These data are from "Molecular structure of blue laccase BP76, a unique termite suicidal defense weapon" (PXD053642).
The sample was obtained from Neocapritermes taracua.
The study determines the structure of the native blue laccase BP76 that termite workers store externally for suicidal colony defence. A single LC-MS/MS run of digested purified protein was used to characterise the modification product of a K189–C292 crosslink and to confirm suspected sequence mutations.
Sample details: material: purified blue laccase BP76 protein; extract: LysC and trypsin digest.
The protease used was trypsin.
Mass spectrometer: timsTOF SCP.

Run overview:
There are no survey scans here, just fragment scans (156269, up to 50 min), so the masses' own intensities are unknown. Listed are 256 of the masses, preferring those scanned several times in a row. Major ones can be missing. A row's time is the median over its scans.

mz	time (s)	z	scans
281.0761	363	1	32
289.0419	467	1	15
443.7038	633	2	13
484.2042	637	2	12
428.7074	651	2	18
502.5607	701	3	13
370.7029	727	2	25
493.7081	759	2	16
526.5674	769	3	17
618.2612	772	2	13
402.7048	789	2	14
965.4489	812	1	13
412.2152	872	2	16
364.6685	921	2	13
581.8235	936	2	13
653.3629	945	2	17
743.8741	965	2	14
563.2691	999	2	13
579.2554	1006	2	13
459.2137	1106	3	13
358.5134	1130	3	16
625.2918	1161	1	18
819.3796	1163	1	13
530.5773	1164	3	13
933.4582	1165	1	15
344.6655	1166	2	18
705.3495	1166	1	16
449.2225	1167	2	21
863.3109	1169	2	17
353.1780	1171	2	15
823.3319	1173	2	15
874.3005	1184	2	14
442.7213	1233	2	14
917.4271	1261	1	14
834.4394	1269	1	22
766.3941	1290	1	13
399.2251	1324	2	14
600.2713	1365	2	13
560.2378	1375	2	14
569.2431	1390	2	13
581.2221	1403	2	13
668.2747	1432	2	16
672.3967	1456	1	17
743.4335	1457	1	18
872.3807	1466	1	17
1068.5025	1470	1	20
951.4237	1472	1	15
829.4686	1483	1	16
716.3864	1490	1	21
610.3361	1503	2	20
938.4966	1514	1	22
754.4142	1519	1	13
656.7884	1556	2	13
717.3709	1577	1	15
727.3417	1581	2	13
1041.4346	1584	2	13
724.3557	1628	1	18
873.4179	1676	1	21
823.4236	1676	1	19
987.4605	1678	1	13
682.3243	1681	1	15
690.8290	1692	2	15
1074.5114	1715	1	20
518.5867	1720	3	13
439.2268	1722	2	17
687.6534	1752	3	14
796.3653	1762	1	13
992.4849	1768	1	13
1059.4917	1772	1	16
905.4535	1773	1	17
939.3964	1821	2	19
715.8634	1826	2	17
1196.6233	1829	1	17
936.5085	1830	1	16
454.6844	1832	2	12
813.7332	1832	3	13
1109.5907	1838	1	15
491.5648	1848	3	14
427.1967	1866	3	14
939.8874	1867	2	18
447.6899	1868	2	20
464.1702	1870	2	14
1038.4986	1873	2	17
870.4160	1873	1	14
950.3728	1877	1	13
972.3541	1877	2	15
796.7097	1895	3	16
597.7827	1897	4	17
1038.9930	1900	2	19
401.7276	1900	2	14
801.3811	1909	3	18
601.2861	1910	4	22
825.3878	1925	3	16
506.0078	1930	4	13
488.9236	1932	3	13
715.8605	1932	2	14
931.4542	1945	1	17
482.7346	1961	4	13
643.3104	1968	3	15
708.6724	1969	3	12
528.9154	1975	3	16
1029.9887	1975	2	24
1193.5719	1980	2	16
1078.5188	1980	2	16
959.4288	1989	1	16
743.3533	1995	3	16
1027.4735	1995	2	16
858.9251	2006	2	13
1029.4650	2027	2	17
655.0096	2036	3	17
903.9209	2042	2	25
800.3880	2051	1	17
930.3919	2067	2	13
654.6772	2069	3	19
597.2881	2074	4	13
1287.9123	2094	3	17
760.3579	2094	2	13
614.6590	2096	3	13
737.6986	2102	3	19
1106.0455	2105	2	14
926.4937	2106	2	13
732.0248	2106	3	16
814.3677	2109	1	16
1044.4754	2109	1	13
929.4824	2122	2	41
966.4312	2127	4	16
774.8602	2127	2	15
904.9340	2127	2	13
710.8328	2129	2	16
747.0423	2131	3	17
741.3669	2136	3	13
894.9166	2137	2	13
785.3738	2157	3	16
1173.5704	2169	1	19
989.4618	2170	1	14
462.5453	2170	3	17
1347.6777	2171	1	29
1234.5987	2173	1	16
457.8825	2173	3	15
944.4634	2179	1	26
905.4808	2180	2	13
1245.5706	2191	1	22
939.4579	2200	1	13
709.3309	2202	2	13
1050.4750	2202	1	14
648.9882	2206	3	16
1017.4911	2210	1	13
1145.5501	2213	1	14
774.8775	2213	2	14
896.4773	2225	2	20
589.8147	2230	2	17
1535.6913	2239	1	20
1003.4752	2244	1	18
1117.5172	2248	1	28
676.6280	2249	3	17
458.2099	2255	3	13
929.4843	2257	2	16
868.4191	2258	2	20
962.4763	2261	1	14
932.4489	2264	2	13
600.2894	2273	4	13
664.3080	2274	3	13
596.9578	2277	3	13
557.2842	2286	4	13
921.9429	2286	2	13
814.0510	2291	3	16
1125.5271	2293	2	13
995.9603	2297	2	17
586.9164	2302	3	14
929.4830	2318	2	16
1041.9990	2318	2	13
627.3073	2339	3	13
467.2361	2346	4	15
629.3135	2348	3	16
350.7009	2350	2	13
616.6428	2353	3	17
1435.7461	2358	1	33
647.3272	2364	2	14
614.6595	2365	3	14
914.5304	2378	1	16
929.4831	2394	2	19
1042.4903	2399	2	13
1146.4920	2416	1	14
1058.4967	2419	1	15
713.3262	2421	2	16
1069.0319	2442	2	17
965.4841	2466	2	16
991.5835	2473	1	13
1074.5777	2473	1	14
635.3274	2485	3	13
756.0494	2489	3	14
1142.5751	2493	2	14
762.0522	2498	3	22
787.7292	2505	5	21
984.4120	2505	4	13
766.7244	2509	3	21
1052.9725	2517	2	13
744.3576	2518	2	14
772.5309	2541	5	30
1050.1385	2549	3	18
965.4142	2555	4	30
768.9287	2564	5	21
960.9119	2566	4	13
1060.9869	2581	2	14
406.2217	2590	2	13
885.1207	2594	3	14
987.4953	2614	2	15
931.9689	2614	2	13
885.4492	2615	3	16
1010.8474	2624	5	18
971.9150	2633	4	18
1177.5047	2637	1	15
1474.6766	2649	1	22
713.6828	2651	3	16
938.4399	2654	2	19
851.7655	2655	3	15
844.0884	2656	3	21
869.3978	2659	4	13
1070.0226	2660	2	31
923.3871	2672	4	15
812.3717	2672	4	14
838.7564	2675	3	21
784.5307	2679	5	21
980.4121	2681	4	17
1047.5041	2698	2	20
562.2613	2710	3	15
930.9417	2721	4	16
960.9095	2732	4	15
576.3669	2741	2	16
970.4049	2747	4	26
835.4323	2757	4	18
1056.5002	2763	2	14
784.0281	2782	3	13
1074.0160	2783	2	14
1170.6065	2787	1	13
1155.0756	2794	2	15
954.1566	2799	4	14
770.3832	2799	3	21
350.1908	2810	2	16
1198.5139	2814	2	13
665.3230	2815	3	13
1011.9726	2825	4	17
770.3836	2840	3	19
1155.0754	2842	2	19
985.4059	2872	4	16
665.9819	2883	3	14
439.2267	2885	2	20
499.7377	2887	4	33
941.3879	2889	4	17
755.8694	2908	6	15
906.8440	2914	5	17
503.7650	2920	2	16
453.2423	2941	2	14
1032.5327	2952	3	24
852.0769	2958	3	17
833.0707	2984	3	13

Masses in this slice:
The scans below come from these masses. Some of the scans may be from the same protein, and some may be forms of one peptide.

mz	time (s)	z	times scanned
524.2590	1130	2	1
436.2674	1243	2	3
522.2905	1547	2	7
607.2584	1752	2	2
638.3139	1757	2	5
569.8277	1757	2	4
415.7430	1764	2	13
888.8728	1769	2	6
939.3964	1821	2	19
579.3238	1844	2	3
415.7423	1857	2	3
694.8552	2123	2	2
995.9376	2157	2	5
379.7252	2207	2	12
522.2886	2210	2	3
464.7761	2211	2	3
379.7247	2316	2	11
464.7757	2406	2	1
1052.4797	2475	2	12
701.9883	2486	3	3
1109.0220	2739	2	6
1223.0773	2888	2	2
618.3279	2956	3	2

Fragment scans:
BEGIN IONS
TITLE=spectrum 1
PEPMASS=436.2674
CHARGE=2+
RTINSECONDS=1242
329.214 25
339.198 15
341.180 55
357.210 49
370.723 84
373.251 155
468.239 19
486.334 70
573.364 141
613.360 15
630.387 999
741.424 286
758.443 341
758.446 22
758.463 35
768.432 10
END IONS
Peptide: IQGSIVVR, probability 99%
Assigned peaks: 357.210: int. GSIV, 370.723: y(7)-H2O²⁺, 373.251: y(3), 486.334: y(4), 573.364: y(5), 613.360: y(6)-NH3, 630.387: y(6), 741.424: y(7)-NH3, 758.446: y(7)

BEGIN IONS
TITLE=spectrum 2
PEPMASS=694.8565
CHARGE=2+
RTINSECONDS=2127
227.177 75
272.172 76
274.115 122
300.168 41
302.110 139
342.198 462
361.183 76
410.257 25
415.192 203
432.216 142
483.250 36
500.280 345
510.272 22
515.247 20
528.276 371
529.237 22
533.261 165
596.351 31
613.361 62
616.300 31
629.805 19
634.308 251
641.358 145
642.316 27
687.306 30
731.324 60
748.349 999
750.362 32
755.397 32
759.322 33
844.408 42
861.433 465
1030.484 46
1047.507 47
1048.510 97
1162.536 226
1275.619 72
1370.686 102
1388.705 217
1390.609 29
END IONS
Peptide: ILDWINTTAGER, probability 99%
Assigned peaks: 272.172: int. WI-CO, 274.115: int. DW-CO, 300.168: int. WI, 302.110: int. DW, 342.198: b(3), 361.183: y(3), 415.192: y(4)-NH3, 432.216: y(4), 500.280: a(4), 515.247: y(5)-H2O, 528.276: b(4), 529.237: int. DWIN, 533.261: y(5), 613.361: a(5), 616.300: y(6)-H2O, 629.805: y(11)-NH3²⁺, 634.308: y(6), 641.358: b(5), 731.324: y(7)-NH3, 748.349: y(7), 755.397: b(6), 844.408: y(8)-NH3, 861.433: y(8), 1030.484: y(9)-NH3, 1047.507: y(9), 1162.536: y(10), 1275.619: y(11), 1388.705: precursor

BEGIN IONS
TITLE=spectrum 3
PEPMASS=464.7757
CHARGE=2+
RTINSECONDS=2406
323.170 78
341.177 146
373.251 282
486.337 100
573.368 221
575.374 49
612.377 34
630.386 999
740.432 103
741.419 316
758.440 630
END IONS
Compared with scan 1, the neutral mass is about 57.02 Da heavier. The peaks in common include that scan's y(3), y(4), y(5), y(6) and y(7).
Peptide: GIQGSIVVR, probability 99%
Assigned peaks: 373.251: y(3), 486.337: y(4), 573.368: y(5), 612.377: y(6)-H2O, 630.386: y(6), 740.432: y(7)-H2O, 741.419: y(7)-NH3, 758.440: y(7)

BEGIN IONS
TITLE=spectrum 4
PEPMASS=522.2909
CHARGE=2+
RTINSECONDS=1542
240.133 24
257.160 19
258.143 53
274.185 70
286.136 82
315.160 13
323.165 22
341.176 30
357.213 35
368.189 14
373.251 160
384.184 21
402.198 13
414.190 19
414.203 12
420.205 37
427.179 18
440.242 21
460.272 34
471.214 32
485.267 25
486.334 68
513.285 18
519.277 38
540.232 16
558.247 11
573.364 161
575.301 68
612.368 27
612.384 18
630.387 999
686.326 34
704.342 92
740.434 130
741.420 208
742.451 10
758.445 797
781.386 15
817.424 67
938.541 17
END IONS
Against scan 3, this peptide measures about 115.03 Da heavier. The peaks in common include that scan's y(3), y(4), y(5), y(6) and y(7).
Peptide: DGIQGSIVVR, probability 99%
Assigned peaks: 257.160: y(2)-NH3, 258.143: a(3), 274.185: y(2), 286.136: b(3), 373.251: y(3), 414.190: b(4), 471.214: b(5), 486.334: y(4), 513.285: precursor-H2O²⁺, 540.232: b(6)-H2O, 558.247: b(6), 573.364: y(5), 612.384: y(6)-H2O, 630.387: y(6), 740.434: y(7)-H2O, 741.420: y(7)-NH3, 758.445: y(7)

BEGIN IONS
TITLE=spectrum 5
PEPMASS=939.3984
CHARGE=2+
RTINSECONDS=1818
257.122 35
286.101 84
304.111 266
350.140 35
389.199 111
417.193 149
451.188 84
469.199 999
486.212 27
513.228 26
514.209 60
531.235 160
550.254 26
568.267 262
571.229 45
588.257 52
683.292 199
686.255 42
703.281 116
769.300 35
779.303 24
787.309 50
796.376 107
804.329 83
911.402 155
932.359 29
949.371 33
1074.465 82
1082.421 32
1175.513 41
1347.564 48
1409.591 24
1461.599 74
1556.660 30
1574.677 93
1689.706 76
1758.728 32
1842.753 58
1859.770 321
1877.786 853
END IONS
Peptide: STDLNGDTYDLDVPDHT, probability 99%
Assigned peaks: 257.122: y(2), 286.101: b(3)-H2O, 304.111: b(3), 350.140: int. PDH, 389.199: a(4), 417.193: b(4), 451.188: y(4)-H2O, 469.199: y(4), 513.228: b(5)-H2O, 514.209: b(5)-NH3, 531.235: b(5), 550.254: y(5)-H2O, 568.267: y(5), 571.229: b(6)-NH3, 588.257: b(6), 683.292: y(6), 686.255: b(7)-NH3, 703.281: b(7), 787.309: b(8)-NH3, 796.376: y(7), 804.329: b(8), 911.402: y(8), 1074.465: y(9), 1082.421: b(10), 1175.513: y(10), 1347.564: y(12), 1409.591: b(13), 1461.599: y(13), 1556.660: y(14)-H2O, 1574.677: y(14), 1689.706: y(15), 1758.728: b(16), 1877.786: precursor

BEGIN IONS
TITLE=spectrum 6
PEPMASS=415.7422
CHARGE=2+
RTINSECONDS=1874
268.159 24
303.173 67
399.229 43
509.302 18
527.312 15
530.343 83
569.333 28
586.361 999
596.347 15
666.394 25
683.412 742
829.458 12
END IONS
Peptide: FPGLLQR, probability 95%
Assigned peaks: 303.173: y(2), 399.229: y(3)-NH3, 569.333: y(5)-NH3, 586.361: y(5), 666.394: y(6)-NH3, 683.412: y(6)

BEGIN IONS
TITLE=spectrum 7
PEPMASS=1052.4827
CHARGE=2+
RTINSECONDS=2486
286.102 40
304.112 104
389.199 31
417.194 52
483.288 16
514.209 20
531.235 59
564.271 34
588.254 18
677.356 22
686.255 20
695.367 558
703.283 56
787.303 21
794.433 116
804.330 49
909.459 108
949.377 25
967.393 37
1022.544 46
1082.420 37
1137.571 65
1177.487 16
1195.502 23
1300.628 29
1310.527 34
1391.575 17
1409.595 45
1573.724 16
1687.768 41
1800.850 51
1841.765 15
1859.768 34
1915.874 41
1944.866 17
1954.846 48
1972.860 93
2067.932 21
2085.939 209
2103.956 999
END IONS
Relative to scan 5, the neutral mass is about 226.17 Da heavier. The peaks in common include scan 5's b(3), b(4), b(5), b(6), b(7), b(8), b(10) and b(13). Moved by the same mass: scan 5's y(2) to 483.288 (y(4) here), y(4) to 695.367 (y(6) here), y(5) to 794.433 (y(7) here), y(6) to 909.459 (y(8) here), y(7) to 1022.544 (y(9) here).
Peptide: STDLNGDTYDLDVPDHTLL, probability 99%
Assigned peaks: 286.102: b(3)-H2O, 304.112: b(3), 389.199: a(4), 417.194: b(4), 483.288: y(4), 514.209: b(5)-NH3, 531.235: b(5), 564.271: int. PDHTL, 588.254: b(6), 677.356: y(6)-H2O, 686.255: b(7)-NH3, 695.367: y(6), 703.283: b(7), 787.303: b(8)-NH3, 794.433: y(7), 804.330: b(8), 909.459: y(8), 949.377: b(9)-H2O, 967.393: b(9), 1022.544: y(9), 1082.420: b(10), 1137.571: y(10), 1177.487: b(11)-H2O, 1195.502: b(11), 1300.628: y(11), 1310.527: b(12), 1391.575: b(13)-H2O, 1409.595: b(13), 1573.724: y(14), 1687.768: y(15), 1800.850: y(16), 1841.765: b(17)-H2O, 1859.768: b(17), 1915.874: y(17), 1944.866: a(18), 1954.846: b(18)-H2O, 1972.860: b(18), 2103.956: precursor

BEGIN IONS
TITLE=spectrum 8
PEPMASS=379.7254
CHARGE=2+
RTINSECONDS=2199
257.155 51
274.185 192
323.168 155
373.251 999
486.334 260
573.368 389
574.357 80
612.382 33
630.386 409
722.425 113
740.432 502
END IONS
Compared with scan 1, this peptide measures about 113.08 Da lighter. The peaks in common include that scan's y(3), y(4), y(5) and y(6).
Peptide: QGSIVVR, probability 99%
Assigned peaks: 257.155: y(2)-NH3, 274.185: y(2), 373.251: y(3), 486.334: y(4), 573.368: y(5), 612.382: y(6)-H2O, 630.386: y(6)

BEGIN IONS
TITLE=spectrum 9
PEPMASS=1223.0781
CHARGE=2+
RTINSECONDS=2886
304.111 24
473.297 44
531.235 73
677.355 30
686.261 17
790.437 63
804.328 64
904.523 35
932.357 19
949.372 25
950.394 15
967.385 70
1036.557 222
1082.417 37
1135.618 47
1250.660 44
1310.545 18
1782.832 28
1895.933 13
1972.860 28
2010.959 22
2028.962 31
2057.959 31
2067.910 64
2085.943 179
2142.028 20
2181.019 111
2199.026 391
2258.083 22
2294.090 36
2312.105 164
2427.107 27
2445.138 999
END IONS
Against scan 7, this peptide measures about 341.19 Da heavier. Shared peaks include that scan's b(3), b(5), b(8), b(9), b(10) and b(18). Moved by the same mass: that scan's y(6) to 1036.557 (y(9) here), y(7) to 1135.618 (y(10) here), y(8) to 1250.660 (y(11) here), y(15) to 2028.962 (y(18) here), y(16) to 2142.028 (y(19) here).
Peptide: STDLNGDTYDLDVPDHTLLILD, probability 99%
Assigned peaks: 304.111: b(3), 473.297: y(4), 531.235: b(5), 677.355: int. PDHTLL, 686.261: b(7)-NH3, 804.328: b(8), 949.372: b(9)-H2O, 967.385: b(9), 1036.557: y(9), 1082.417: b(10), 1135.618: y(10), 1250.660: y(11), 1972.860: b(18), 2010.959: y(18)-H2O, 2028.962: y(18), 2057.959: a(19), 2067.910: b(19)-H2O, 2085.943: b(19), 2142.028: y(19), 2181.019: b(20)-H2O, 2199.026: b(20), 2294.090: b(21)-H2O, 2312.105: b(21), 2445.138: precursor

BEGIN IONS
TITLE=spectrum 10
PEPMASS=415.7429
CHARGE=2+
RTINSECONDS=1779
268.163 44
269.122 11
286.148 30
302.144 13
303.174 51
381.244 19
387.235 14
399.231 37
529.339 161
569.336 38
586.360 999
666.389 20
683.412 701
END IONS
Same precursor as scan 6, but 2 min earlier. Recurring here: that scan's y(2), y(5) and y(6).
Peptide: FPGLLQR, probability 99%
Assigned peaks: 286.148: y(2)-NH3, 303.174: y(2), 399.231: y(3)-NH3, 529.339: y(4), 569.336: y(5)-NH3, 586.360: y(5), 666.389: y(6)-NH3, 683.412: y(6)

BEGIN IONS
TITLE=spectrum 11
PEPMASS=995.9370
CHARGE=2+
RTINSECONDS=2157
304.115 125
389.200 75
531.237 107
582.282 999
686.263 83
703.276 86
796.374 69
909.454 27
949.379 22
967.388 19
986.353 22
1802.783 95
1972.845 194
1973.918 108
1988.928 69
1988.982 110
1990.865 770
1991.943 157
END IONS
Against scan 5, the neutral mass is about 113.08 Da heavier. The peaks in common include that scan's b(3), b(5) and b(7). Moved by the same mass: that scan's y(4) to 582.282 (y(5) here), y(6) to 796.374 (y(7) here), y(7) to 909.454 (y(8) here), y(15) to 1802.783 (y(16) here).
Peptide: STDLNGDTYDLDVPDHTL, probability 90%
Assigned peaks: 304.115: b(3), 531.237: b(5), 582.282: y(5), 686.263: b(7)-NH3, 703.276: b(7), 796.374: y(7), 909.454: y(8), 949.379: b(9)-H2O, 967.388: b(9), 1802.783: y(16), 1990.865: precursor

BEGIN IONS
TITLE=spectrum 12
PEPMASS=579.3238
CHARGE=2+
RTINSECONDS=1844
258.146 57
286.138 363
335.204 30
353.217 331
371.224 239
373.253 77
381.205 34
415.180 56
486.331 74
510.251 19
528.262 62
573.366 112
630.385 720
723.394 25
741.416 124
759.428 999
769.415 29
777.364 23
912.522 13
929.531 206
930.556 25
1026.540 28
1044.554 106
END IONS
Relative to scan 4, the neutral mass is about 114.07 Da heavier. Recurring here: that scan's y(3), y(4), y(5) and y(6). Moved by the same mass: that scan's b(4) to 528.262 (b(5) here).
Peptide: LDGIQ[Deamidated]GSIVVR, probability 99%
Assigned peaks: 258.146: a(3), 286.138: b(3), 373.253: y(3), 381.205: b(4)-H2O, 415.180: int. DGIQ[Deamidated], 486.331: y(4), 510.251: b(5)-H2O, 528.262: b(5), 573.366: y(5), 630.385: y(6), 741.416: y(7)-H2O, 759.428: y(7), 929.531: y(9), 1026.540: y(10)-H2O, 1044.554: y(10)

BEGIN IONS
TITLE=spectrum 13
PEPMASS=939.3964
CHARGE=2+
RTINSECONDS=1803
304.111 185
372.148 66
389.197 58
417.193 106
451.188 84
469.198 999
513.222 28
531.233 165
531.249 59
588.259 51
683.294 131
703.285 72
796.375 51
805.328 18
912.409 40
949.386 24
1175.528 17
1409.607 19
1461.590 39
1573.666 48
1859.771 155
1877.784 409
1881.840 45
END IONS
The same precursor as scan 5 and at about the same time. Recurring here: that scan's b(6), b(7), b(13), y(4), y(6), y(7), y(10) and y(13).
Peptide: STDLNGDTYDLDVPDHT, probability 99%
Assigned peaks: 304.111: b(3), 372.148: y(3), 389.197: a(4), 417.193: b(4), 451.188: y(4)-H2O, 469.198: y(4), 513.222: b(5)-H2O, 531.233: b(5), 588.259: b(6), 683.294: y(6), 703.285: b(7), 796.375: y(7), 949.386: b(9)-H2O, 1175.528: y(10), 1409.607: b(13), 1461.590: y(13), 1877.784: precursor

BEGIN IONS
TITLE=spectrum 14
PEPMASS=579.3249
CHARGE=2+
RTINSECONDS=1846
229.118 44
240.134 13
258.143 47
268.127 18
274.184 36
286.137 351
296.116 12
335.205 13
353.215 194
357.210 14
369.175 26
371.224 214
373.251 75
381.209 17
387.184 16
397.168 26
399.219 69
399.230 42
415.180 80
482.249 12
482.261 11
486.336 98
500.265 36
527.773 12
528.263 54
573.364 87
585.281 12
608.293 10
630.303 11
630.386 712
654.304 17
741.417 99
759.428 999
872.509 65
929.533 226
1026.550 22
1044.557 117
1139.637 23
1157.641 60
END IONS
Same precursor as scan 12 and at about the same time. Recurring here: scan 12's b(5), y(3), y(4), y(5), y(6), y(7), y(9) and y(10).
Peptide: LDGIQ[Deamidated]GSIVVR, probability 99%
Assigned peaks: 229.118: b(2), 258.143: a(3), 268.127: b(3)-H2O, 274.184: y(2), 286.137: b(3), 357.210: int. GSIV, 371.224: a(4), 373.251: y(3), 381.209: b(4)-H2O, 387.184: int. IQ[Deamidated]GS, 399.219: b(4), 415.180: int. DGIQ[Deamidated], 486.336: y(4), 500.265: a(5), 528.263: b(5), 573.364: y(5), 585.281: b(6), 630.386: y(6), 654.304: b(7)-H2O, 741.417: y(7)-H2O, 759.428: y(7), 872.509: y(8), 929.533: y(9), 1026.550: y(10)-H2O, 1044.557: y(10), 1157.641: precursor

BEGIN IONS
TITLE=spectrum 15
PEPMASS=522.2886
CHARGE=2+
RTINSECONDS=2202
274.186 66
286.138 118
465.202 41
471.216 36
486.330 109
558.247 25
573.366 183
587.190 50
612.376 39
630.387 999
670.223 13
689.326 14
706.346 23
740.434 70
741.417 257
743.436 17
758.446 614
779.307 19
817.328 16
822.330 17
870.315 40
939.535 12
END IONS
The same precursor as scan 4, but 11 min later. The peaks in common include that scan's b(3), b(5), b(6), y(2), y(4), y(5), y(6) and y(7).
Peptide: DGIQGSIVVR, probability 99%
Assigned peaks: 274.186: y(2), 286.138: b(3), 471.216: b(5), 486.330: y(4), 558.247: b(6), 573.366: y(5), 612.376: y(6)-H2O, 630.387: y(6), 740.434: y(7)-H2O, 741.417: y(7)-NH3, 758.446: y(7)

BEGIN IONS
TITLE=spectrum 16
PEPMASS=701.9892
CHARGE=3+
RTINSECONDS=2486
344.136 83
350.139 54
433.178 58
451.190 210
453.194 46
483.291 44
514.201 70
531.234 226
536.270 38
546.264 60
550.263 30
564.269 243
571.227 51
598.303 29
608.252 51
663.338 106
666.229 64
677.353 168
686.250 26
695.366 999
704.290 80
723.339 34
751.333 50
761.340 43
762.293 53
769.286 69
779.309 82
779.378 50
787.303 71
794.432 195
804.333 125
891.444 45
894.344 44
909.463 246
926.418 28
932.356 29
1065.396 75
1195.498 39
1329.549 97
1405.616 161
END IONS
Same neutral mass as scan 7, at another charge and at about the same time. The peaks in common include scan 7's b(5), b(8), b(11), y(4), y(6), y(7) and y(8).
Peptide: STDLNGDTYDLDVPDHTLL, probability 90%
Assigned peaks: 451.190: int. PDHT, 483.291: y(4), 514.201: b(5)-NH3, 531.234: b(5), 564.269: int. PDHTL, 571.227: b(6)-NH3, 598.303: y(5), 677.353: y(6)-H2O, 686.250: b(7)-NH3, 695.366: y(6), 787.303: b(8)-NH3, 794.432: y(7), 804.333: b(8), 891.444: y(8)-H2O, 909.463: y(8), 1065.396: b(10)-NH3, 1195.498: b(11)

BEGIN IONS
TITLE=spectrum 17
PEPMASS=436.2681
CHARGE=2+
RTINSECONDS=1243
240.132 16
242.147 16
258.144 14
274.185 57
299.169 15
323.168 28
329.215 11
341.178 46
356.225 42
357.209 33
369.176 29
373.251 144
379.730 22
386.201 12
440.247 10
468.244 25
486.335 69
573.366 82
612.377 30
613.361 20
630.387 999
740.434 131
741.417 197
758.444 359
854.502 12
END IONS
Same precursor as scan 1 and at about the same time. The peaks in common include scan 1's y(3), y(4), y(5), y(6) and y(7).
Peptide: IQGSIVVR, probability 99%
Assigned peaks: 240.132: int. GSI-H2O, 242.147: b(2), 258.144: int. GSI, 274.185: y(2), 299.169: b(3), 356.225: y(3)-NH3, 357.209: int. GSIV, 369.176: b(4)-NH3, 373.251: y(3), 379.730: y(7)²⁺, 386.201: b(4), 486.335: y(4), 573.366: y(5), 612.377: y(6)-H2O, 613.361: y(6)-NH3, 630.387: y(6), 740.434: y(7)-H2O, 741.417: y(7)-NH3, 758.444: y(7)

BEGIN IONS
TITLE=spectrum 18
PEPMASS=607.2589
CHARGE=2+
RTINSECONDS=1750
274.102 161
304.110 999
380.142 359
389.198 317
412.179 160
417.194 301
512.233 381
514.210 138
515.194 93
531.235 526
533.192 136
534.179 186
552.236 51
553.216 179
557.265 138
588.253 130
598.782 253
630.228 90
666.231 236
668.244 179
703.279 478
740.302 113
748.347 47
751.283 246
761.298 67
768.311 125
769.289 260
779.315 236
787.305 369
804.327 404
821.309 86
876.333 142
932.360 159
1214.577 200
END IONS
Compared with scan 13, the neutral mass is about 664.27 Da lighter. Recurring here: that scan's b(3), b(4), b(5), b(6) and b(7).
Peptide: STDLNGDTYDL, probability 99%
Assigned peaks: 274.102: int. GDT, 304.110: b(3), 380.142: int. DTY, 389.198: a(4), 417.194: b(4), 514.210: b(5)-NH3, 531.235: b(5), 588.253: b(6), 703.279: b(7), 779.315: y(7)-H2O, 787.305: b(8)-NH3, 804.327: b(8)

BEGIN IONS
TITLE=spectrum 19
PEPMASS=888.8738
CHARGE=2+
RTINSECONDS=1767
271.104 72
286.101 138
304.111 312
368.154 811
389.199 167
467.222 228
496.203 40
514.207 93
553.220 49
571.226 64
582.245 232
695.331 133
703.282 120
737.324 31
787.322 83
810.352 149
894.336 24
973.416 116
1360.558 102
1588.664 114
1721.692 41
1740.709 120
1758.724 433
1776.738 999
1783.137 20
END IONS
Compared with scan 13, this peptide measures about 101.05 Da lighter. Recurring here: that scan's b(3) and b(7). Moved by the same mass: scan 13's y(3) to 271.104 (y(2) here), y(4) to 368.154 (y(3) here), y(6) to 582.245 (y(5) here), y(7) to 695.331 (y(6) here), y(13) to 1360.558 (y(12) here).
Peptide: STDLNGDTYDLDVPDH, probability 99%
Assigned peaks: 271.104: y(2), 286.101: b(3)-H2O, 304.111: b(3), 368.154: y(3), 467.222: y(4), 514.207: b(5)-NH3, 571.226: b(6)-NH3, 582.245: y(5), 695.331: y(6), 703.282: b(7), 737.324: y(13)²⁺, 810.352: y(7), 973.416: y(8), 1360.558: y(12), 1588.664: y(14), 1776.738: precursor

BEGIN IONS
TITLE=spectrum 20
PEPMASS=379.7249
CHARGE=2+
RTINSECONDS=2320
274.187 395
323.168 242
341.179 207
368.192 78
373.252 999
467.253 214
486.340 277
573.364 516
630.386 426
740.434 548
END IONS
The same precursor as scan 8, but 2 min later. Shared peaks include scan 8's y(2), y(3), y(4), y(5) and y(6).
Peptide: QGSIVVR, probability 99%
Assigned peaks: 274.187: y(2), 368.192: b(4)-H2O, 373.252: y(3), 467.253: b(5)-H2O, 486.340: y(4), 573.364: y(5), 630.386: y(6)

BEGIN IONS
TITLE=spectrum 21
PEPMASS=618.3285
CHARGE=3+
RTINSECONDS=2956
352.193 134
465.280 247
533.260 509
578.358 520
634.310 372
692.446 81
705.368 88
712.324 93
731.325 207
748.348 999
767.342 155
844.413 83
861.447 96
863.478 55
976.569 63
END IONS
Compared with scan 2, the neutral mass is about 464.27 Da heavier. Recurring here: scan 2's y(5), y(6) and y(7).
Peptide: HTLLILDWINTTAGER, probability 90%
Assigned peaks: 352.193: b(3), 465.280: b(4), 533.260: y(5), 578.358: b(5), 634.310: y(6), 731.325: y(7)-NH3, 748.348: y(7), 844.413: y(8)-NH3

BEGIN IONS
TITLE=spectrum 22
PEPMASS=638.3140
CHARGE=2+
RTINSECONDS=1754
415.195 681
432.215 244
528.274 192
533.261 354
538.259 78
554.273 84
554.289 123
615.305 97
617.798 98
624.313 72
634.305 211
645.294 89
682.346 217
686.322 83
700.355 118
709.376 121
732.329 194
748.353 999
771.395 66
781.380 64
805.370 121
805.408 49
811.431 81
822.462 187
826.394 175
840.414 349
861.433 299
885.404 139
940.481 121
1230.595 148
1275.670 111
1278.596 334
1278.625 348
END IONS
Compared with scan 2, this peptide measures about 113.09 Da lighter. Shared peaks include that scan's y(4), y(5), y(6), y(7) and y(8). Moved by the same mass: that scan's b(4) to 415.195 (b(3) here), b(5) to 528.274 (b(4) here).
Peptide: LDWINTTAGER, probability 99%
Assigned peaks: 415.195: b(3), 432.215: y(4), 528.274: b(4), 533.261: y(5), 624.313: b(5)-H2O, 634.305: y(6), 748.353: y(7), 826.394: b(7)-H2O, 861.433: y(8)

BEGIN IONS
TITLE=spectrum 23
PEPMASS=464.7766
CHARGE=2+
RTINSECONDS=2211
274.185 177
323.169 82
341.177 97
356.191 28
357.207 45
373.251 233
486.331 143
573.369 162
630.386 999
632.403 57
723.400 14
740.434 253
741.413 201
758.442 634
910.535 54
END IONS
Same precursor as scan 3, but 3 min earlier. The peaks in common include scan 3's y(3), y(4), y(5), y(6) and y(7).
Peptide: GIQGSIVVR, probability 99%
Assigned peaks: 274.185: y(2), 356.191: b(4), 357.207: int. GSIV, 373.251: y(3), 486.331: y(4), 573.369: y(5), 630.386: y(6), 740.434: y(7)-H2O, 741.413: y(7)-NH3, 758.442: y(7)

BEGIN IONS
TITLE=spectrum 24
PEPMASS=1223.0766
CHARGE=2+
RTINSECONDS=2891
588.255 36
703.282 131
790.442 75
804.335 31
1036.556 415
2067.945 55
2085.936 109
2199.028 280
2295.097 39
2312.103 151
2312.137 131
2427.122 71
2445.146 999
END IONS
The same precursor as scan 9 and at about the same time. The peaks in common include scan 9's b(8), b(19), b(20), b(21) and y(9).
Peptide: STDLNGDTYDLDVPDHTLLILD, probability 90%
Assigned peaks: 588.255: b(6), 703.282: b(7), 804.335: b(8), 1036.556: y(9), 2067.945: b(19)-H2O, 2085.936: b(19), 2199.028: b(20), 2295.097: b(21)-NH3, 2312.137: b(21), 2445.146: precursor

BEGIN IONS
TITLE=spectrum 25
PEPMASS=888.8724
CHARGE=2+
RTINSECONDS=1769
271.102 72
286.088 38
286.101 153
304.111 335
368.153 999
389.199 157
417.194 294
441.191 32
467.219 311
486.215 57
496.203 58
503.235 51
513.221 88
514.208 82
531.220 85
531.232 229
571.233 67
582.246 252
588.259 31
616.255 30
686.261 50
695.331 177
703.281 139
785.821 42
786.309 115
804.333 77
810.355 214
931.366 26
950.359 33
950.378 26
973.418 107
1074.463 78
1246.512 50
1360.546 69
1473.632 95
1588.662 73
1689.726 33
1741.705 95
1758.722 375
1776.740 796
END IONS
Same precursor as scan 19 and at about the same time. The peaks in common include that scan's y(3), y(4), y(5), y(6), y(7), y(8), y(12) and y(14).
Peptide: STDLNGDTYDLDVPDH, probability 99%
Assigned peaks: 271.102: y(2), 286.101: b(3)-H2O, 304.111: b(3), 368.153: y(3), 389.199: a(4), 417.194: b(4), 467.219: y(4), 513.221: b(5)-H2O, 514.208: b(5)-NH3, 531.232: b(5), 571.233: b(6)-NH3, 582.246: y(5), 588.259: b(6), 686.261: b(7)-NH3, 695.331: y(6), 703.281: b(7), 785.821: y(14)-H2O²⁺, 786.309: b(8)-H2O, 804.333: b(8), 810.355: y(7), 950.359: b(9)-NH3, 973.418: y(8), 1074.463: y(9), 1246.512: y(11), 1360.546: y(12), 1473.632: y(13), 1588.662: y(14), 1689.726: y(15), 1776.740: precursor

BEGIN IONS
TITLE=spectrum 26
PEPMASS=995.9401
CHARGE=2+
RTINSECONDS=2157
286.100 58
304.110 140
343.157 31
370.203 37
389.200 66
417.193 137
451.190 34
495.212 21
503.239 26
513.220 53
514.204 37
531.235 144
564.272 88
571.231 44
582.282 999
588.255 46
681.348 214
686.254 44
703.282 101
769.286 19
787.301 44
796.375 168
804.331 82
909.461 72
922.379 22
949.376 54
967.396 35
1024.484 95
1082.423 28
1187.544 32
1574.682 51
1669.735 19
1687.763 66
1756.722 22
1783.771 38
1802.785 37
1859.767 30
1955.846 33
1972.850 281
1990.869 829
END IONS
The same precursor as scan 11 and at about the same time. Recurring here: that scan's b(3), b(5), b(7), b(9), y(5), y(7), y(8) and y(16).
Peptide: STDLNGDTYDLDVPDHTL, probability 99%
Assigned peaks: 286.100: b(3)-H2O, 304.110: b(3), 343.157: int. DLN, 370.203: y(3), 389.200: a(4), 417.193: b(4), 451.190: int. PDHT, 503.239: a(5), 513.220: b(5)-H2O, 514.204: b(5)-NH3, 531.235: b(5), 564.272: y(5)-H2O, 571.231: b(6)-NH3, 582.282: y(5), 588.255: b(6), 681.348: y(6), 686.254: b(7)-NH3, 703.282: b(7), 787.301: b(8)-NH3, 796.375: y(7), 804.331: b(8), 909.461: y(8), 949.376: b(9)-H2O, 967.396: b(9), 1024.484: y(9), 1082.423: b(10), 1187.544: y(10), 1574.682: y(14), 1687.763: y(15), 1802.785: y(16), 1859.767: b(17), 1990.869: precursor

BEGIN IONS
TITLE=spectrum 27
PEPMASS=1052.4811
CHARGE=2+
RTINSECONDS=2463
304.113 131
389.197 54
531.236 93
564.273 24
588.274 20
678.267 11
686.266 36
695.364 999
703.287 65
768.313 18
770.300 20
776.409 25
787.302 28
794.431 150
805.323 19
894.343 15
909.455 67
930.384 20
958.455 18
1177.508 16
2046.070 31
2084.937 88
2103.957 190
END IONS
The same neutral mass as scan 16, at another charge and at about the same time. Shared peaks include that scan's b(5), y(6), y(7) and y(8).
Peptide: STDLNGDTYDLDVPDHTLL, probability 90%
Assigned peaks: 304.113: b(3), 531.236: b(5), 564.273: int. PDHTL, 686.266: b(7)-NH3, 695.364: y(6), 703.287: b(7), 776.409: y(7)-H2O, 787.302: b(8)-NH3, 794.431: y(7), 909.455: y(8), 930.384: b(17)²⁺, 958.455: y(17)²⁺, 1177.508: b(11)-H2O, 2103.957: precursor

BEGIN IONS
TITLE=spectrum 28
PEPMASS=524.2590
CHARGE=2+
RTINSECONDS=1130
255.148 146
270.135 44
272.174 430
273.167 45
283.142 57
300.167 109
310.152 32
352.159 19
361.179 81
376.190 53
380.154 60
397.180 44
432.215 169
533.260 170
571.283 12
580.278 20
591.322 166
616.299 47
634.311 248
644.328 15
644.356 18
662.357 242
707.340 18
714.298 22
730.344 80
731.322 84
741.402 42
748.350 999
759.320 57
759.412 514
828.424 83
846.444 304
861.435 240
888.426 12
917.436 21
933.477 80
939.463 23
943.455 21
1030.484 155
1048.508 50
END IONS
Against scan 22, this peptide measures about 228.11 Da lighter. Recurring here: scan 22's y(4), y(5), y(6), y(7) and y(8). Shifted by that mass: scan 22's b(4) to 300.167 (b(2) here).
Peptide: WINTTAGER, probability 99%
Assigned peaks: 272.174: a(2), 300.167: b(2), 361.179: y(3), 397.180: b(3)-NH3, 432.215: y(4), 533.260: y(5), 616.299: b(5), 634.311: y(6), 730.344: y(7)-H2O, 731.322: y(7)-NH3, 748.350: y(7), 861.435: y(8)

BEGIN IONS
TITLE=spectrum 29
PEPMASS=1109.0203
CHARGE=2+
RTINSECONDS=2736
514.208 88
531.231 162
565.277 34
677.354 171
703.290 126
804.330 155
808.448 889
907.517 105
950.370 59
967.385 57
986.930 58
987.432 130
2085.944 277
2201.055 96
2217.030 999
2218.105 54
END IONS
Relative to scan 7, the neutral mass is about 113.08 Da heavier. Shared peaks include that scan's b(5), b(7), b(8) and b(9). Shifted by that mass: scan 7's b(18) to 2085.944 (b(19) here), y(6) to 808.448 (y(7) here), y(7) to 907.517 (y(8) here).
Peptide: STDLNGDTYDLDVPDHTLLI, probability 90%
Assigned peaks: 514.208: b(5)-NH3, 531.231: b(5), 677.354: int. PDHTLL, 703.290: b(7), 804.330: b(8), 808.448: y(7), 907.517: y(8), 950.370: b(9)-NH3, 967.385: b(9), 986.930: b(18)²⁺, 987.432: b(18)²⁺ M+1, 2085.944: b(19), 2217.030: precursor

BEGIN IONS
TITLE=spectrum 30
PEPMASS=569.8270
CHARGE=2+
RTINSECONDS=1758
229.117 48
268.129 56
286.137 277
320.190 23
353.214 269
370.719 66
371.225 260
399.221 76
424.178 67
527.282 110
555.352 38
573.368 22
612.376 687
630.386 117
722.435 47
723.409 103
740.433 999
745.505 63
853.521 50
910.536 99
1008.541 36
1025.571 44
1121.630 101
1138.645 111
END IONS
Relative to scan 12, the neutral mass is about 18.99 Da lighter. The peaks in common include that scan's b(3). Shifted by that mass: scan 12's y(7) to 740.433, y(9) to 910.536, y(10) to 1025.571.
Peptide: LDGIQGS[Dehydrated]IVVR, probability 80%
Assigned peaks: 229.117: b(2), 268.129: b(3)-H2O, 286.137: b(3), 370.719: y(7)²⁺, 371.225: a(4), 399.221: b(4), 527.282: b(5), 555.352: y(5), 612.376: y(6), 722.435: y(7)-H2O, 723.409: y(7)-NH3, 740.433: y(7), 853.521: y(8), 910.536: y(9), 1008.541: y(10)-NH3, 1025.571: y(10), 1138.645: precursor

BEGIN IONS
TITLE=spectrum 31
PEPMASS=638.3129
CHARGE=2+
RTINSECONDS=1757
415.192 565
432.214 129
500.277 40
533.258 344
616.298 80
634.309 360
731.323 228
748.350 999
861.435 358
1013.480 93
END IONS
Same precursor as scan 22 and at about the same time. Recurring here: scan 22's b(3), y(4), y(5), y(6), y(7) and y(8).
Peptide: LDWINTTAGER, probability 99%
Assigned peaks: 415.192: b(3), 432.214: y(4), 533.258: y(5), 616.298: y(6)-H2O, 634.309: y(6), 731.323: y(7)-NH3, 748.350: y(7), 861.435: y(8)

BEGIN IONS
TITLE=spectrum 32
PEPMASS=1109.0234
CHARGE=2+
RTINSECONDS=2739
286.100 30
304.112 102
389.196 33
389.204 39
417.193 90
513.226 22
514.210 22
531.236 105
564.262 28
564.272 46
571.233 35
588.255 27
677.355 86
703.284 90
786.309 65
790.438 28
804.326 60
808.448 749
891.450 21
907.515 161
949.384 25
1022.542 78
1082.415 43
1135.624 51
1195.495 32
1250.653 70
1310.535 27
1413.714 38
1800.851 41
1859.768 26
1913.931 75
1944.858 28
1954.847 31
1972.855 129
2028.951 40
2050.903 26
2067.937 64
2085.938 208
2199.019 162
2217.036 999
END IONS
The same precursor as scan 29 and at about the same time. Shared peaks include that scan's b(5), b(7), b(8), b(19), y(7) and y(8).
Peptide: STDLNGDTYDLDVPDHTLLI, probability 99%
Assigned peaks: 286.100: b(3)-H2O, 304.112: b(3), 389.196: a(4), 417.193: b(4), 513.226: b(5)-H2O, 514.210: b(5)-NH3, 531.236: b(5), 564.272: int. PDHTL, 571.233: b(6)-NH3, 588.255: b(6), 677.355: int. PDHTLL, 703.284: b(7), 786.309: b(8)-H2O, 790.438: y(7)-H2O, 804.326: b(8), 808.448: y(7), 907.515: y(8), 949.384: b(9)-H2O, 1022.542: y(9), 1082.415: b(10), 1135.624: y(10), 1195.495: b(11), 1250.653: y(11), 1310.535: b(12), 1413.714: y(12), 1800.851: y(16), 1859.768: b(17), 1913.931: y(17), 1944.858: a(18), 1954.847: b(18)-H2O, 1972.855: b(18), 2028.951: y(18), 2067.937: b(19)-H2O, 2085.938: b(19), 2217.036: precursor

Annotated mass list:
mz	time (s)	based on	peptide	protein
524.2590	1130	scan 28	WINTTAGER	Laccase BP76 (A0A0S3AND7)
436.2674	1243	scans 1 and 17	IQGSIVVR	Laccase BP76 (A0A0S3AND7)
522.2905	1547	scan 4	DGIQGSIVVR	Laccase BP76 (A0A0S3AND7)
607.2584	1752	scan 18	STDLNGDTYDL	Laccase BP76 (A0A0S3AND7)
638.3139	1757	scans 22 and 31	LDWINTTAGER	Laccase BP76 (A0A0S3AND7)
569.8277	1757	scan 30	LDGIQGS[Dehydrated]IVVR (uncertain)	Laccase BP76 (A0A0S3AND7), if the peptide is right
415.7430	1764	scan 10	FPGLLQR	Laccase BP76 (A0A0S3AND7)
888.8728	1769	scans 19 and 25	STDLNGDTYDLDVPDH	Laccase BP76 (A0A0S3AND7)
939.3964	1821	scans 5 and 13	STDLNGDTYDLDVPDHT	Laccase BP76 (A0A0S3AND7)
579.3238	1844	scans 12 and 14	LDGIQ[Deamidated]GSIVVR	Laccase BP76 (A0A0S3AND7)
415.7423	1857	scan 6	FPGLLQR	Laccase BP76 (A0A0S3AND7)
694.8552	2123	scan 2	ILDWINTTAGER	Laccase BP76 (A0A0S3AND7)
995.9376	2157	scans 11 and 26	STDLNGDTYDLDVPDHTL	Laccase BP76 (A0A0S3AND7)
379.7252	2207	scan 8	QGSIVVR	Laccase BP76 (A0A0S3AND7)
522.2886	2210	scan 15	DGIQGSIVVR	Laccase BP76 (A0A0S3AND7)
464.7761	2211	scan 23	GIQGSIVVR	Laccase BP76 (A0A0S3AND7)
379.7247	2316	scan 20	QGSIVVR	Laccase BP76 (A0A0S3AND7)
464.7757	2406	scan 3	GIQGSIVVR	Laccase BP76 (A0A0S3AND7)
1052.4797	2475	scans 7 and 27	STDLNGDTYDLDVPDHTLL	Laccase BP76 (A0A0S3AND7)
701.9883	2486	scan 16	STDLNGDTYDLDVPDHTLL	Laccase BP76 (A0A0S3AND7)
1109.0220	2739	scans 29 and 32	STDLNGDTYDLDVPDHTLLI	Laccase BP76 (A0A0S3AND7)
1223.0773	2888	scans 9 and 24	STDLNGDTYDLDVPDHTLLILD	Laccase BP76 (A0A0S3AND7)
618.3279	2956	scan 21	HTLLILDWINTTAGER	Laccase BP76 (A0A0S3AND7)

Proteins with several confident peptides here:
- Scans 1, 2, 3, 4, 5, 6, 7, 8, 9, 10, 11, 12, 13, 14, 15, 16, 17, 18, 19, 20, 21, 22, 23, 24, 25, 26, 27, 28, 29, 31 and 32: 17 peptides of Laccase BP76 (A0A0S3AND7, Neocapritermes taracua). These scans cover residues 190-200 and 204-241 of its 657 residues. Scan 30 may belong here too.